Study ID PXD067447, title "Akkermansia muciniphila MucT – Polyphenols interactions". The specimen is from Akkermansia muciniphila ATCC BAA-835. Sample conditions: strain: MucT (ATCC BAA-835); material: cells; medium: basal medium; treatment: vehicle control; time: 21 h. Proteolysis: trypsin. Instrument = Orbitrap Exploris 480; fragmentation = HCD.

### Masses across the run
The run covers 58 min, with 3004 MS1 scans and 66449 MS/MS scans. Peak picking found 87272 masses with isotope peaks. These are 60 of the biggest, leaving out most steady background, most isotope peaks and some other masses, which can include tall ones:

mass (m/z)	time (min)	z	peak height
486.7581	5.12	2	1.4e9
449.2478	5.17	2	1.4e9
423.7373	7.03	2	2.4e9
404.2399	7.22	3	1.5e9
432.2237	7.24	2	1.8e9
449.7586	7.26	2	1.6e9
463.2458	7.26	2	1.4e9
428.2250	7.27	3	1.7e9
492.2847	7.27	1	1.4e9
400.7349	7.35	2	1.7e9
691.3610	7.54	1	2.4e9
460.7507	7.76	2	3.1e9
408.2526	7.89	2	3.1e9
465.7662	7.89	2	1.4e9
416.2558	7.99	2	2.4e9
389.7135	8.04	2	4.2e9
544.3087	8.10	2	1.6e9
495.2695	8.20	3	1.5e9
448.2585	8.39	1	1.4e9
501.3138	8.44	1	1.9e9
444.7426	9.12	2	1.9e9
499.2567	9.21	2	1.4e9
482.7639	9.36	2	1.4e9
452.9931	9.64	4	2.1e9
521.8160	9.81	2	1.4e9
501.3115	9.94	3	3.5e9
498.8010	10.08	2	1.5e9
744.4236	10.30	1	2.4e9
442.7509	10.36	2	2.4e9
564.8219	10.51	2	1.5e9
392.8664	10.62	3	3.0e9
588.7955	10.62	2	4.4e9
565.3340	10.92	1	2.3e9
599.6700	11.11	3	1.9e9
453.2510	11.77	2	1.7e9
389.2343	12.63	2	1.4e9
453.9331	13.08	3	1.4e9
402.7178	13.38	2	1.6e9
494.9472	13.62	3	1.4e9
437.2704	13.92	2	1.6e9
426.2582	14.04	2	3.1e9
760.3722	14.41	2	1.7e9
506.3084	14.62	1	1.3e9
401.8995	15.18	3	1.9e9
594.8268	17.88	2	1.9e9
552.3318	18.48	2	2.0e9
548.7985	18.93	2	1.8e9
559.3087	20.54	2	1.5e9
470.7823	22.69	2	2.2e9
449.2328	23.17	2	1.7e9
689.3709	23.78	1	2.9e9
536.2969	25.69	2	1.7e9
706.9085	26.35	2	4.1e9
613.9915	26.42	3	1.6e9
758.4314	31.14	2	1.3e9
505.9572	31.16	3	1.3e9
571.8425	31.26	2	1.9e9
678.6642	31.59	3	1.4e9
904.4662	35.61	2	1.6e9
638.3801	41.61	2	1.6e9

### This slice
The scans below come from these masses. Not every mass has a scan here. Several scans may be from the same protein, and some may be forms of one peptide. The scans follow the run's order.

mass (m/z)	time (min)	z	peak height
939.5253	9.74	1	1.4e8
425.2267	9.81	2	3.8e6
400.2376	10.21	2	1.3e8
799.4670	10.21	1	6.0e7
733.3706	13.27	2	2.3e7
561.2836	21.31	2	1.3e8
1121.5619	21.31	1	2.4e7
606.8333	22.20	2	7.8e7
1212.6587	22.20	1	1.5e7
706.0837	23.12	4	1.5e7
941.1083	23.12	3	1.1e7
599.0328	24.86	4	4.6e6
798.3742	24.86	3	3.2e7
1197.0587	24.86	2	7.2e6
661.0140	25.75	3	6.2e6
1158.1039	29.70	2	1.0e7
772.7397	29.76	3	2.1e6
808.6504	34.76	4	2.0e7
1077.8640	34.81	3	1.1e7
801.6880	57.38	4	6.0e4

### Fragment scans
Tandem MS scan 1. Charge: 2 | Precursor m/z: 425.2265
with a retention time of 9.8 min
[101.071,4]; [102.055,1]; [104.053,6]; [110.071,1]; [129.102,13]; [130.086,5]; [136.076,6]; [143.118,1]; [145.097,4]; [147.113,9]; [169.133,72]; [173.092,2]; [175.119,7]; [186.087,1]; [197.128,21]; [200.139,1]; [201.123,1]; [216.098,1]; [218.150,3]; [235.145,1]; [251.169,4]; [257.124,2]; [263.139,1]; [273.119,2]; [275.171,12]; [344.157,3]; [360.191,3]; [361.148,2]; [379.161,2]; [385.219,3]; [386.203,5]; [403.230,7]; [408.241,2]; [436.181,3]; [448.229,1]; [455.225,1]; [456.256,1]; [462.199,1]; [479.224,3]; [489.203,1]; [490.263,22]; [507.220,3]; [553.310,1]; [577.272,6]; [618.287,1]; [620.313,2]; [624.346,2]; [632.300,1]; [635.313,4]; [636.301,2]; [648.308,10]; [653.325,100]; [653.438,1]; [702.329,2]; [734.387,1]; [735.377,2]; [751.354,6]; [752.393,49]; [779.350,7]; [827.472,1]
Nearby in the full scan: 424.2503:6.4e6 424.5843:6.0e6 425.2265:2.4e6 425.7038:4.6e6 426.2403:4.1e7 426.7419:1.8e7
Ion assignments: {"Q immonium": 101.07, "y1-H2O": 129.10, "y1-NH3": 130.09, "Y immonium": 136.08, "y1": 147.11, "a2": 169.13, "internal QG": 186.09, "b2": 197.13, "y2-H2O": 200.14, "y2-NH3": 201.12, "internal SQ": 216.10, "y2": 218.15, "internal VY-CO": 235.15, "internal QGA": 257.12, "internal VY": 263.14, "internal SQG": 273.12, "y3": 275.17, "internal SQGA": 344.16, "b3": 360.19, "internal YSQ-H2O": 361.15, "internal YSQ": 379.16, "y4-H2O": 385.22, "y4-NH3": 386.20, "y4": 403.23, "internal YSQG": 436.18, "y5": 490.26, "b6": 632.30, "y6-H2O": 635.31, "y6-NH3": 636.30, "y6": 653.33, "y7-H2O": 734.39, "y7": 752.39}
Candidate: PVYSQGAK (near certain)

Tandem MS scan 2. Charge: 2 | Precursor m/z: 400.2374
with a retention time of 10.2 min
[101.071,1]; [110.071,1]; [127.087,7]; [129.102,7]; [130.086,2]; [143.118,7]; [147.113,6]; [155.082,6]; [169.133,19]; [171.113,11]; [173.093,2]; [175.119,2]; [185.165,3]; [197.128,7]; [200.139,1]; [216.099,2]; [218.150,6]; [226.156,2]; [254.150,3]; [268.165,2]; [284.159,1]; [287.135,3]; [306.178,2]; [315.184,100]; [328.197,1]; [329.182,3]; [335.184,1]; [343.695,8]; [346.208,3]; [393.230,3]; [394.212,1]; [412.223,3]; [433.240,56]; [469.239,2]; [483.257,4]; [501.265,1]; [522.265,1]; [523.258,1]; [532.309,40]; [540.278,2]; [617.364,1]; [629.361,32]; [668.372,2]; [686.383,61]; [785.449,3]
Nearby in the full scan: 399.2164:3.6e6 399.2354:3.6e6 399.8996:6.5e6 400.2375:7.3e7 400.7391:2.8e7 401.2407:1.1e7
Ion assignments: {"Q immonium": 101.07, "internal GP-CO": 127.09, "y1-H2O": 129.10, "y1-NH3": 130.09, "a2": 143.12, "y1": 147.11, "internal GP": 155.08, "internal PV-CO": 169.13, "b2": 171.11, "internal PV": 197.13, "y2-H2O": 200.14, "internal SQ": 216.10, "y2": 218.15, "internal GPV": 254.15, "b3": 268.17, "internal PVS": 284.16, "internal SQA": 287.14, "y6-H2O(2+)": 306.18, "y6(2+)": 315.18, "y3-H2O": 328.20, "y3-NH3": 329.18, "y7-NH3(2+)": 335.18, "y7(2+)": 343.70, "y3": 346.21, "y4": 433.24, "internal PVSQA": 483.26, "y5": 532.31, "y6": 629.36, "y7-H2O": 668.37, "y7": 686.38}
Candidate: LGPVSQAK (near certain)

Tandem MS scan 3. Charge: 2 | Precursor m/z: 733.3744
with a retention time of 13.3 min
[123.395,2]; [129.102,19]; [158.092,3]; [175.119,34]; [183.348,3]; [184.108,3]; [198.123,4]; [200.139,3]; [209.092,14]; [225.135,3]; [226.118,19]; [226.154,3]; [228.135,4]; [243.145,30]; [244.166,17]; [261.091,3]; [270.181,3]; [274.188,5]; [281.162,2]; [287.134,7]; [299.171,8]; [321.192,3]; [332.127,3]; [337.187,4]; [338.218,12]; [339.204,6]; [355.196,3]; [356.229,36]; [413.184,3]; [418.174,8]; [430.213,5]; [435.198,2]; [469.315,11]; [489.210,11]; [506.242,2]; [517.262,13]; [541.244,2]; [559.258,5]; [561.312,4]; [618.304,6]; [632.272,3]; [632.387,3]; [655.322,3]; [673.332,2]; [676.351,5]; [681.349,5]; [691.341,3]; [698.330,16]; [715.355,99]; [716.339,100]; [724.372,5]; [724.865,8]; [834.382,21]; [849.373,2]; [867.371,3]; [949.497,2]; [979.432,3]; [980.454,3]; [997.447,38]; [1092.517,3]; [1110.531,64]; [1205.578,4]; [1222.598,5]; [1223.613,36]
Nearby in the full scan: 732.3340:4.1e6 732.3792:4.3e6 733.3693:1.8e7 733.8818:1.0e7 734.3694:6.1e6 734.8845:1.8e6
Ion assignments: {"y1-H2O": 129.10, "b2-H2O": 225.14, "b2-NH3": 226.12, "y2-H2O": 226.15, "b2": 243.15, "y2": 244.17, "b3-H2O": 338.22, "b3-NH3": 339.20, "y3-H2O": 355.20, "b3": 356.23, "b4": 469.32, "y5": 517.26, "y12(2+)": 676.35, "prec-H2O(2+)": 724.37, "prec-NH3(2+)": 724.87, "y8": 834.38, "b8": 949.50, "y9-H2O": 979.43, "y9": 997.45, "y10-H2O": 1092.52, "y10": 1110.53, "b11-NH3": 1205.58, "b11": 1222.60, "y11": 1223.61}
Candidate: NKILYTTDGSEPK (very likely)

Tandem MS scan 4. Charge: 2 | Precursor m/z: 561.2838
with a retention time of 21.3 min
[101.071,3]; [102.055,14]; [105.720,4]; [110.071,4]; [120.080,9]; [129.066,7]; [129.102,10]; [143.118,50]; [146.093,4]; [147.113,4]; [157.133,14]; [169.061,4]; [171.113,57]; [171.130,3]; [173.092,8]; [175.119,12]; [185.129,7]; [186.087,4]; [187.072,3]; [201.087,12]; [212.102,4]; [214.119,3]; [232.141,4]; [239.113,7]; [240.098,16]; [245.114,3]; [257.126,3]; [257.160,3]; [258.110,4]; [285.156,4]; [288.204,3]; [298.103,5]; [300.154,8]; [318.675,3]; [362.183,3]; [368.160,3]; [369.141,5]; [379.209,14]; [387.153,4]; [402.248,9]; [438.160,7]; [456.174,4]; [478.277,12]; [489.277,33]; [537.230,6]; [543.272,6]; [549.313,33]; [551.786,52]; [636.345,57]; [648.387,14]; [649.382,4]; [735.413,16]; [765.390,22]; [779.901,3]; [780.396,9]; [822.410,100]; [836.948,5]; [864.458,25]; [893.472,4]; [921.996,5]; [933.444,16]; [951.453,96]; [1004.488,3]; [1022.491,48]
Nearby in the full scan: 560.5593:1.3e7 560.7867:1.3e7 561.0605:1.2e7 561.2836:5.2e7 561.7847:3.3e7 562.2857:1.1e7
Ion assignments: {"E immonium": 102.06, "F immonium": 120.08, "a2": 143.12, "internal EG-H2O": 169.06, "b2": 171.11, "internal AE-CO": 173.09, "y1": 175.12, "internal EG": 187.07, "internal AE": 201.09, "internal AEG-H2O": 240.10, "internal AEG": 258.11, "y2": 288.20, "b3": 300.15, "y5(2+)": 318.68, "internal AEGE": 387.15, "y3": 402.25, "y4": 489.28, "y5": 636.35, "y6": 765.39, "y7": 822.41, "y8-H2O": 933.44, "y8": 951.45, "y9-H2O": 1004.49, "y9": 1022.49}
Candidate: VAEGEFSNLR (near certain)
Likely also present: QQESVAVFGR [z=2] - y2 232.14, b2 257.13, y3 379.21, y4 478.28, y5 549.31, y6 648.39, y7 735.41, y8 864.46

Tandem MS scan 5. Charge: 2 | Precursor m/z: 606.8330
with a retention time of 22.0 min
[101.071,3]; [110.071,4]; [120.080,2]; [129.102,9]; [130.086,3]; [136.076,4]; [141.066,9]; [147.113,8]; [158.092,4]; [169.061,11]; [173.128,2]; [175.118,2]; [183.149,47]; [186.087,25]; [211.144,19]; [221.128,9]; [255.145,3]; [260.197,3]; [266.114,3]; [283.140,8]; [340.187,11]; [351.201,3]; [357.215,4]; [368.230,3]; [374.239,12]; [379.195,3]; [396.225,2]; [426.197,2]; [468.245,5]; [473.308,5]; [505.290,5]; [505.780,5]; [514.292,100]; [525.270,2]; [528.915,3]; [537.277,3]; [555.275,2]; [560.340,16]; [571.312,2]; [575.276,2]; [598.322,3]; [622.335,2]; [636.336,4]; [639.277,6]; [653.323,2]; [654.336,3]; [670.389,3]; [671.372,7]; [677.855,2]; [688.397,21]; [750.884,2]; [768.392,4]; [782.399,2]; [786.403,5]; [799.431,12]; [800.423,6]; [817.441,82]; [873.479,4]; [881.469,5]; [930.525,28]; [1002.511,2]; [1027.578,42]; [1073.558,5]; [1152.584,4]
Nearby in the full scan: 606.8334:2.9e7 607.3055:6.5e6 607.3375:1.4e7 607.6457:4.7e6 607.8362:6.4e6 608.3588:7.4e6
Ion assignments: {"Q immonium": 101.07, "y1-H2O": 129.10, "y1-NH3": 130.09, "y1": 147.11, "a2": 158.09, "b2-NH3": 169.06, "internal PI-CO": 183.15, "b2": 186.09, "internal PI": 211.14, "a3": 255.15, "y2": 260.20, "b3-NH3": 266.11, "b3": 283.14, "internal PIE": 340.19, "y3-NH3": 357.22, "a4": 368.23, "y3": 374.24, "b4-NH3": 379.20, "b4": 396.23, "internal PIEQ": 468.25, "y4": 473.31, "y9-H2O(2+)": 505.29, "y9-NH3(2+)": 505.78, "y9(2+)": 514.29, "b5": 525.27, "internal PIEQS": 555.28, "y5": 560.34, "y10(2+)": 571.31, "prec-NH3(2+)": 598.32, "b6": 653.32, "y6-H2O": 670.39, "y6-NH3": 671.37, "y6": 688.40, "y7-H2O": 799.43, "y7": 817.44, "y8": 930.53, "y9": 1027.58}
Candidate: ANPIEQSVNLK (near certain)

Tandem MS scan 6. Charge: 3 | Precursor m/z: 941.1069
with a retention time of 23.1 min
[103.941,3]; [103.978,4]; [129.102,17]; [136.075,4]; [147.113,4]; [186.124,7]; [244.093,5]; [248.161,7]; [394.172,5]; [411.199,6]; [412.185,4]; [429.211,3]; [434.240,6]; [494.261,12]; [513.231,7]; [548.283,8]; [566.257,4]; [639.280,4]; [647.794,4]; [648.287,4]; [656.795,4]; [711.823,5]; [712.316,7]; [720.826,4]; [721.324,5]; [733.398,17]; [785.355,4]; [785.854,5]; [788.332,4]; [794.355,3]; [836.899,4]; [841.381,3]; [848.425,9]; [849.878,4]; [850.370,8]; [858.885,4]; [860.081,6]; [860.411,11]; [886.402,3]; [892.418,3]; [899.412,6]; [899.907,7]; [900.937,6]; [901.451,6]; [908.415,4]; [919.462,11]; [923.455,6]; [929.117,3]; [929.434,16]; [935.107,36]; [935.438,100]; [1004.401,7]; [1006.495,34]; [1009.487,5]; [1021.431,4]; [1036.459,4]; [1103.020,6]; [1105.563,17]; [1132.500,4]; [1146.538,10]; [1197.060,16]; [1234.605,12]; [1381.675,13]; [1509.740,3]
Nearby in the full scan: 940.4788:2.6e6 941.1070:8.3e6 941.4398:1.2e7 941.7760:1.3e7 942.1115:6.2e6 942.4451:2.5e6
Ion assignments: {"y1-H2O": 129.10, "Y immonium": 136.08, "y1": 147.11, "internal GK": 186.12, "b2": 244.09, "y2": 248.16, "b8-H2O(2+)": 394.17, "b4-H2O": 411.20, "b4-NH3": 412.19, "b4": 429.21, "y3": 434.24, "b5-NH3": 513.23, "y4": 548.28, "b11-H2O(2+)": 566.26, "b12-H2O(2+)": 647.79, "b12-NH3(2+)": 648.29, "b12(2+)": 656.80, "b13-H2O(2+)": 711.82, "b13-NH3(2+)": 712.32, "b13(2+)": 720.83, "b13(2+) M+1": 721.32, "y6": 733.40, "b14-H2O(2+)": 785.36, "b14-NH3(2+)": 785.85, "b8-NH3": 788.33, "b14(2+)": 794.36, "y14(2+)": 836.90, "y7": 848.43, "b15-H2O(2+)": 849.88, "b15-NH3(2+)": 850.37, "b15(2+)": 858.89, "y23(3+)": 860.08, "y23(3+) M+1": 860.41, "b16-H2O(2+)": 899.41, "b16-NH3(2+)": 899.91, "y8-H2O": 901.45, "b16(2+)": 908.42, "y8": 919.46, "prec-H2O(3+)": 935.11, "prec-NH3(3+)": 935.44, "b10-NH3": 1004.40, "y9": 1006.50, "b10": 1021.43, "b19-NH3(2+)": 1036.46, "y19(2+)": 1103.02, "y10": 1105.56, "b11-NH3": 1132.50, "y20(2+)": 1146.54, "y21(2+)": 1197.06, "y11": 1234.61, "y12": 1381.68, "y13": 1509.74}
Candidate: QDGKTSGMTDKYQFEVSADGKNWTK (near certain)

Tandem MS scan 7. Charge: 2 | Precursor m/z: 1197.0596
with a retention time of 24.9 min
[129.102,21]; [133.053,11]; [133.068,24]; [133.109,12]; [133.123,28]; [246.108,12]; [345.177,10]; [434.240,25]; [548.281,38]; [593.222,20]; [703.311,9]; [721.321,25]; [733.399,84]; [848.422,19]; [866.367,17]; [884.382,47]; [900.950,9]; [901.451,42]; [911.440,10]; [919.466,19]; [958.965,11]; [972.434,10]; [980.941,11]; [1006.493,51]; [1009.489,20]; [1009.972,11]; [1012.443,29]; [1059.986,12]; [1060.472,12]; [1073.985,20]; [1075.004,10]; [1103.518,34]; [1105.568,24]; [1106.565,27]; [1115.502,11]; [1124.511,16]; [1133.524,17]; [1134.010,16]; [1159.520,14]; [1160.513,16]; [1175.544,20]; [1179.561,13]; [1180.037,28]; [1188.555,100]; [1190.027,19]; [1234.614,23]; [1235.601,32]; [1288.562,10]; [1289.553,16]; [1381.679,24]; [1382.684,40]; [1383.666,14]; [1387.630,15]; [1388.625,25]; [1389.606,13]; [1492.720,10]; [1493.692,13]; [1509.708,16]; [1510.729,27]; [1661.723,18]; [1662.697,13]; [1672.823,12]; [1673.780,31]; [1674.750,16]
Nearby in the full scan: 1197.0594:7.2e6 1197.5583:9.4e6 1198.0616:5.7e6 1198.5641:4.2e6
Relative to scan 6, the neutral mass is about 428.19 Da lighter. Recurring here: scan 6's y6, y7, y8, y9, y10, y11, y12 and y13. Moved by the same mass: that scan's b10 to 593.22 (b6 here).
Ion assignments: {"y1-H2O": 129.10, "b3": 246.11, "internal TDK": 345.18, "y3": 434.24, "y4": 548.28, "b6": 593.22, "b7-H2O": 703.31, "b7": 721.32, "y6": 733.40, "y7": 848.42, "b8-H2O": 866.37, "b8": 884.38, "y15(2+)": 900.95, "y8-H2O": 901.45, "y8": 919.47, "y9": 1006.49, "b9": 1012.44, "y10": 1105.57, "y10 M+1": 1106.57, "b20-NH3(2+)": 1115.50, "b10": 1159.52, "b10 M+1": 1160.51, "prec-NH3(2+)": 1188.56, "y11": 1234.61, "b11": 1288.56, "y12": 1381.68, "b12": 1387.63, "b12 M+1": 1388.63, "y13-NH3": 1492.72, "y13": 1509.71, "y14": 1672.82}
Candidate: TSGMTDKYQFEVSADGKNWTK (near certain)

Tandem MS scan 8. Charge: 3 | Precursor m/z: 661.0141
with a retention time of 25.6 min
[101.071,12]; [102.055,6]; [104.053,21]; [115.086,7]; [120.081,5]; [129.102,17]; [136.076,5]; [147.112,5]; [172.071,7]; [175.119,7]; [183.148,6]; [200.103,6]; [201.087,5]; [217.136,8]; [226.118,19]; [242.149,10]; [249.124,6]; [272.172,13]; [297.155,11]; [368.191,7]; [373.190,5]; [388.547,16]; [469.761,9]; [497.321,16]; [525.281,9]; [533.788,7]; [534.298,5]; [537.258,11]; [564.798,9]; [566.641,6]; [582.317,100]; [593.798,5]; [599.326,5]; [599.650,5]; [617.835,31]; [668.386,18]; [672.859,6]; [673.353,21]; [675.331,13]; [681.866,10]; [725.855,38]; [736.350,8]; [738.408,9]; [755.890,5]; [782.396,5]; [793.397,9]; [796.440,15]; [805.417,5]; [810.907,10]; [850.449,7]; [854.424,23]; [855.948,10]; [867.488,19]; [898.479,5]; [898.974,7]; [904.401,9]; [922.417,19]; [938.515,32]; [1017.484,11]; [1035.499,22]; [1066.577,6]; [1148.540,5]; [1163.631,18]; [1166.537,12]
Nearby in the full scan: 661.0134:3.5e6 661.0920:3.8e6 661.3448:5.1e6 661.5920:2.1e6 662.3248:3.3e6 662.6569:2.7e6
Ion assignments: {"Q immonium": 101.07, "E immonium": 102.06, "M immonium": 104.05, "y1": 175.12, "y5-NH3": 525.28, "y6": 673.35, "y14(2+)": 793.40, "b16(2+)": 854.42, "y16(2+)": 898.48, "y16(2+) M+1": 898.97}
Candidate: ANPIEQSVNLKNMNGPVR (very likely)
Likely also present: EAVSKDYEIMLQAPQAAQGNPKPR [z=4] - b2 201.09, y2 272.17, y4 497.32, y6 668.39, y7 796.44, b8 922.42, y9 938.52, b9 1035.50, y10 1066.58, y11 1163.63, b10 1166.54

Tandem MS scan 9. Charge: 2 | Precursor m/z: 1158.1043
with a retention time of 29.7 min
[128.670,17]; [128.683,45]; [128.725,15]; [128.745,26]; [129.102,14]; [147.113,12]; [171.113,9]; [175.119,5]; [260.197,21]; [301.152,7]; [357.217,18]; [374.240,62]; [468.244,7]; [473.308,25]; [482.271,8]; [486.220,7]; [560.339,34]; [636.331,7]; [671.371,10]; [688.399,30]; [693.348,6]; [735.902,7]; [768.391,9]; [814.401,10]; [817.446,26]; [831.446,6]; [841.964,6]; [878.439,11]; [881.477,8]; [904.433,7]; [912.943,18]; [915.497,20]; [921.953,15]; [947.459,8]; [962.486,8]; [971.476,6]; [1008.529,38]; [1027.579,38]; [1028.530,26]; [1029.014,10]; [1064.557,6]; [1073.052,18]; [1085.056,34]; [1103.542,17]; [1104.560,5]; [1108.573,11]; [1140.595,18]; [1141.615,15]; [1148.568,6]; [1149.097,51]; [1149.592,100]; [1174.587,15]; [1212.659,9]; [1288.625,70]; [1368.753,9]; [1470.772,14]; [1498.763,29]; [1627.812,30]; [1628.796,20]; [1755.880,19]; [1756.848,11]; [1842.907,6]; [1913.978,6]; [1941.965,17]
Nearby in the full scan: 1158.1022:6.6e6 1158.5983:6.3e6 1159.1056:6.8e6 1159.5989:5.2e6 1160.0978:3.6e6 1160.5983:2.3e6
Against scan 5, this peptide measures about 1102.54 Da heavier. Recurring here: that scan's y1, y2, y3, y4, y5, y6, y7 and y9. Moved by the same mass: that scan's b2 to 1288.63 (b12 here), b4 to 1498.76 (b14 here), b5 to 1627.81 (b15 here), b6 to 1755.88 (b16 here).
Ion assignments: {"y1-H2O": 129.10, "y1": 147.11, "b2": 171.11, "y2": 260.20, "internal SVN": 301.15, "y3-NH3": 357.22, "y3": 374.24, "internal PIEQ": 468.24, "y4": 473.31, "b5": 486.22, "y5": 560.34, "y6-NH3": 671.37, "y6": 688.40, "b13(2+)": 693.35, "b15(2+)": 814.40, "y7": 817.45, "y15(2+)": 841.96, "b16(2+)": 878.44, "b17-H2O(2+)": 912.94, "y16(2+)": 915.50, "b17(2+)": 921.95, "b9": 947.46, "b18-H2O(2+)": 962.49, "b18(2+)": 971.48, "y18(2+)": 1008.53, "y9": 1027.58, "y19(2+)": 1073.05, "b20(2+)": 1085.06, "b10": 1103.54, "y20(2+)": 1108.57, "y10": 1141.62, "prec-H2O(2+)": 1149.10, "prec-NH3(2+)": 1149.59, "b11": 1174.59, "y11": 1212.66, "b12": 1288.63, "y12": 1368.75, "a14": 1470.77, "b14": 1498.76, "b15": 1627.81, "b16": 1755.88, "b17": 1842.91, "a18": 1913.98, "b18": 1941.97}
Candidate: VAEGEFSNLRANPIEQSVNLK (near certain)

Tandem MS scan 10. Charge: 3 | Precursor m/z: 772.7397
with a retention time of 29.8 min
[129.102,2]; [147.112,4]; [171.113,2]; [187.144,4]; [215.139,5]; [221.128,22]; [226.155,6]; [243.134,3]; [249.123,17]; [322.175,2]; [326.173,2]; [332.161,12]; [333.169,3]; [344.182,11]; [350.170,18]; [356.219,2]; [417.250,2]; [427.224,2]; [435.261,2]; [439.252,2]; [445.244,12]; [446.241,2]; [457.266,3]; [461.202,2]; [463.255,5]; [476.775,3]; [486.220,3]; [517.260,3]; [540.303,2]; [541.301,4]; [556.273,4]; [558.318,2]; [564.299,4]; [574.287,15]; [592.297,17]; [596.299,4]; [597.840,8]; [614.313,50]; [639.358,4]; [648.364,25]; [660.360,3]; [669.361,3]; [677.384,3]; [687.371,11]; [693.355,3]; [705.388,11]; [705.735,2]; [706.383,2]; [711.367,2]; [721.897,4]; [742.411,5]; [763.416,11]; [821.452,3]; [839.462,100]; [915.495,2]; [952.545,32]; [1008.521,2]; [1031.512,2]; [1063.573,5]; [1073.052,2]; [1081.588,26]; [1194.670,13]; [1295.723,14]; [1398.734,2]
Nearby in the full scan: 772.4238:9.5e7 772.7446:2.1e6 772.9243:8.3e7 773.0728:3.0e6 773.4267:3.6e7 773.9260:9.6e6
Ion assignments: {"y1-H2O": 129.10, "y1": 147.11, "b2": 171.11, "b5": 486.22, "b13(2+)": 693.36, "y16(2+)": 915.50, "y18(2+)": 1008.52, "y19(2+)": 1073.05}
Candidate: VAEGEFSNLRANPIEQSVNLK via the M+1 peak (likely)

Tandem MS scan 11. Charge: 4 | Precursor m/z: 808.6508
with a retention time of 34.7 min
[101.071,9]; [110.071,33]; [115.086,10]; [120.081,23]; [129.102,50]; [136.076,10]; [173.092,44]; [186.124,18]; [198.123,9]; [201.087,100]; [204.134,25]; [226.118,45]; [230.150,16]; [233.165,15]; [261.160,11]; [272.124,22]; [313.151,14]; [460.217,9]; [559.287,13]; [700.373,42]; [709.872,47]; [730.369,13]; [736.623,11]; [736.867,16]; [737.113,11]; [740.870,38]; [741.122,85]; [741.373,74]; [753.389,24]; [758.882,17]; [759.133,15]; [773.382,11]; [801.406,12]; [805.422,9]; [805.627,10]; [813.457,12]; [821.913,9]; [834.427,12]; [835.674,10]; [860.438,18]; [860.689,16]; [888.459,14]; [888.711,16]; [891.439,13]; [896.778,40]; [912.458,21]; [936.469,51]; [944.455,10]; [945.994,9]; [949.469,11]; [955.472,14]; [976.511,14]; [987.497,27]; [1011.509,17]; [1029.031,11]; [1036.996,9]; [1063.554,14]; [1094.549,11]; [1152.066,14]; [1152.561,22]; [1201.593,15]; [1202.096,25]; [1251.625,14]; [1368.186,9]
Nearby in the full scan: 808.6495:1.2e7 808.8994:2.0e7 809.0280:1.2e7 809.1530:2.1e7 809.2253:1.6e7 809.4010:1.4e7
Ion assignments: {"Q immonium": 101.07, "F immonium": 120.08, "y1-H2O": 129.10, "Y immonium": 136.08, "a2": 173.09, "y2-H2O": 186.12, "b2": 201.09, "y2": 204.13, "b3": 272.12, "internal PQS": 313.15, "internal PQSF": 460.22, "internal PQSFV": 559.29, "y6": 700.37, "y26(4+)": 740.87, "y26(4+) M+1": 741.12, "y26(4+) M+2": 741.37, "y21(3+)": 801.41, "y7": 813.46, "y22(3+)": 834.43, "y24(3+)": 912.46, "y16(2+)": 936.47, "y8": 976.51, "y26(3+)": 987.50, "y18(2+)": 1029.03, "y9": 1063.55, "y19(2+)": 1094.55, "y20(2+)": 1152.07, "y20(2+) M+1": 1152.56, "y21(2+)": 1201.59, "y21(2+) M+1": 1202.10, "y24(2+)": 1368.19}
Candidate: AEAPQSFVVDMGKPYQVSSFSYLPRQDGK (near certain)

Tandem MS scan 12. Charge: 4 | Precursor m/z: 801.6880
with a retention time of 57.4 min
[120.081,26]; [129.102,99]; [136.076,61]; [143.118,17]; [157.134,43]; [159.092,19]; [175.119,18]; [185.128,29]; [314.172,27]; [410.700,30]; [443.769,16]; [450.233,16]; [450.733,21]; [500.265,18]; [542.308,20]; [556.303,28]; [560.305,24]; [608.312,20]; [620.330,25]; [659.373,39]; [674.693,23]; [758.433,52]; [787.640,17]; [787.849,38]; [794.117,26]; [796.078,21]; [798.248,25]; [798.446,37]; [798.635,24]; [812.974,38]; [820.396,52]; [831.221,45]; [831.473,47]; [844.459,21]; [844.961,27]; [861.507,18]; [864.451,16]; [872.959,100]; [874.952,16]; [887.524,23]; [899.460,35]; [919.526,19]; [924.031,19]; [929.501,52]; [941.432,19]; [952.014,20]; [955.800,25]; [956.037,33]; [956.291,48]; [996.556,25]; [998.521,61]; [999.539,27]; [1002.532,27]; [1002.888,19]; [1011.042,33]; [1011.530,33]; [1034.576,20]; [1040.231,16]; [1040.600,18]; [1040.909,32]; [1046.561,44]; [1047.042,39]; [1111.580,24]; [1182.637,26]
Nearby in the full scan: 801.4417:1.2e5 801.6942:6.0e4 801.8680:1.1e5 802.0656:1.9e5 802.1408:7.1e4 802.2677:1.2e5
Ion assignments: no ion series assigned
Candidate: no confident match

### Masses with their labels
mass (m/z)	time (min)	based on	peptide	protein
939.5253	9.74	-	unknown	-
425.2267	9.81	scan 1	PVYSQGAK	alpha-L-fucosidase (B2UNB9)
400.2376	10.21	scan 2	LGPVSQAK	alpha-L-fucosidase (B2UNB9)
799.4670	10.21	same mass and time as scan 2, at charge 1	LGPVSQAK	alpha-L-fucosidase (B2UNB9)
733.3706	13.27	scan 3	NKILYTTDGSEPK	alpha-L-fucosidase (B2UNB9)
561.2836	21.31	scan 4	VAEGEFSNLR	alpha-L-fucosidase (B2UNB9)
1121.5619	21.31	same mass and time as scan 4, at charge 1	VAEGEFSNLR	alpha-L-fucosidase (B2UNB9)
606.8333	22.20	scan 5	ANPIEQSVNLK	alpha-L-fucosidase (B2UNB9)
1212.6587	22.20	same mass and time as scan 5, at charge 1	ANPIEQSVNLK	alpha-L-fucosidase (B2UNB9)
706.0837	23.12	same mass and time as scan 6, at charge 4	QDGKTSGMTDKYQFEVSADGKNWTK	alpha-L-fucosidase (B2UNB9)
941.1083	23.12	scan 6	QDGKTSGMTDKYQFEVSADGKNWTK	alpha-L-fucosidase (B2UNB9)
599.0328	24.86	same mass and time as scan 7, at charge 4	TSGMTDKYQFEVSADGKNWTK	alpha-L-fucosidase (B2UNB9)
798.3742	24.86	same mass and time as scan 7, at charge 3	TSGMTDKYQFEVSADGKNWTK	alpha-L-fucosidase (B2UNB9)
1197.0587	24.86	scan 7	TSGMTDKYQFEVSADGKNWTK	alpha-L-fucosidase (B2UNB9)
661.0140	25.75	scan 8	ANPIEQSVNLKNMNGPVR	alpha-L-fucosidase (B2UNB9)
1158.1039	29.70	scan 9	VAEGEFSNLRANPIEQSVNLK	alpha-L-fucosidase (B2UNB9)
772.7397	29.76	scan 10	VAEGEFSNLRANPIEQSVNLK via the M+1 peak (uncertain)	alpha-L-fucosidase (B2UNB9), if the peptide is right
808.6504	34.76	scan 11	AEAPQSFVVDMGKPYQVSSFSYLPRQDGK	alpha-L-fucosidase (B2UNB9)
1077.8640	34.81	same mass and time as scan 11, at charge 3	AEAPQSFVVDMGKPYQVSSFSYLPRQDGK	alpha-L-fucosidase (B2UNB9)
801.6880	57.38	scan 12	unknown	-

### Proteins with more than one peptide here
- Scans 1, 2, 3, 4, 5, 6, 7, 8, 9 and 11: 10 peptides of alpha-L-fucosidase (Amuc_0392, B2UNB9). These scans cover residues 521-533, 537-544, 562-569 and 603-680 of its 709 residues. Scan 10 may belong here too.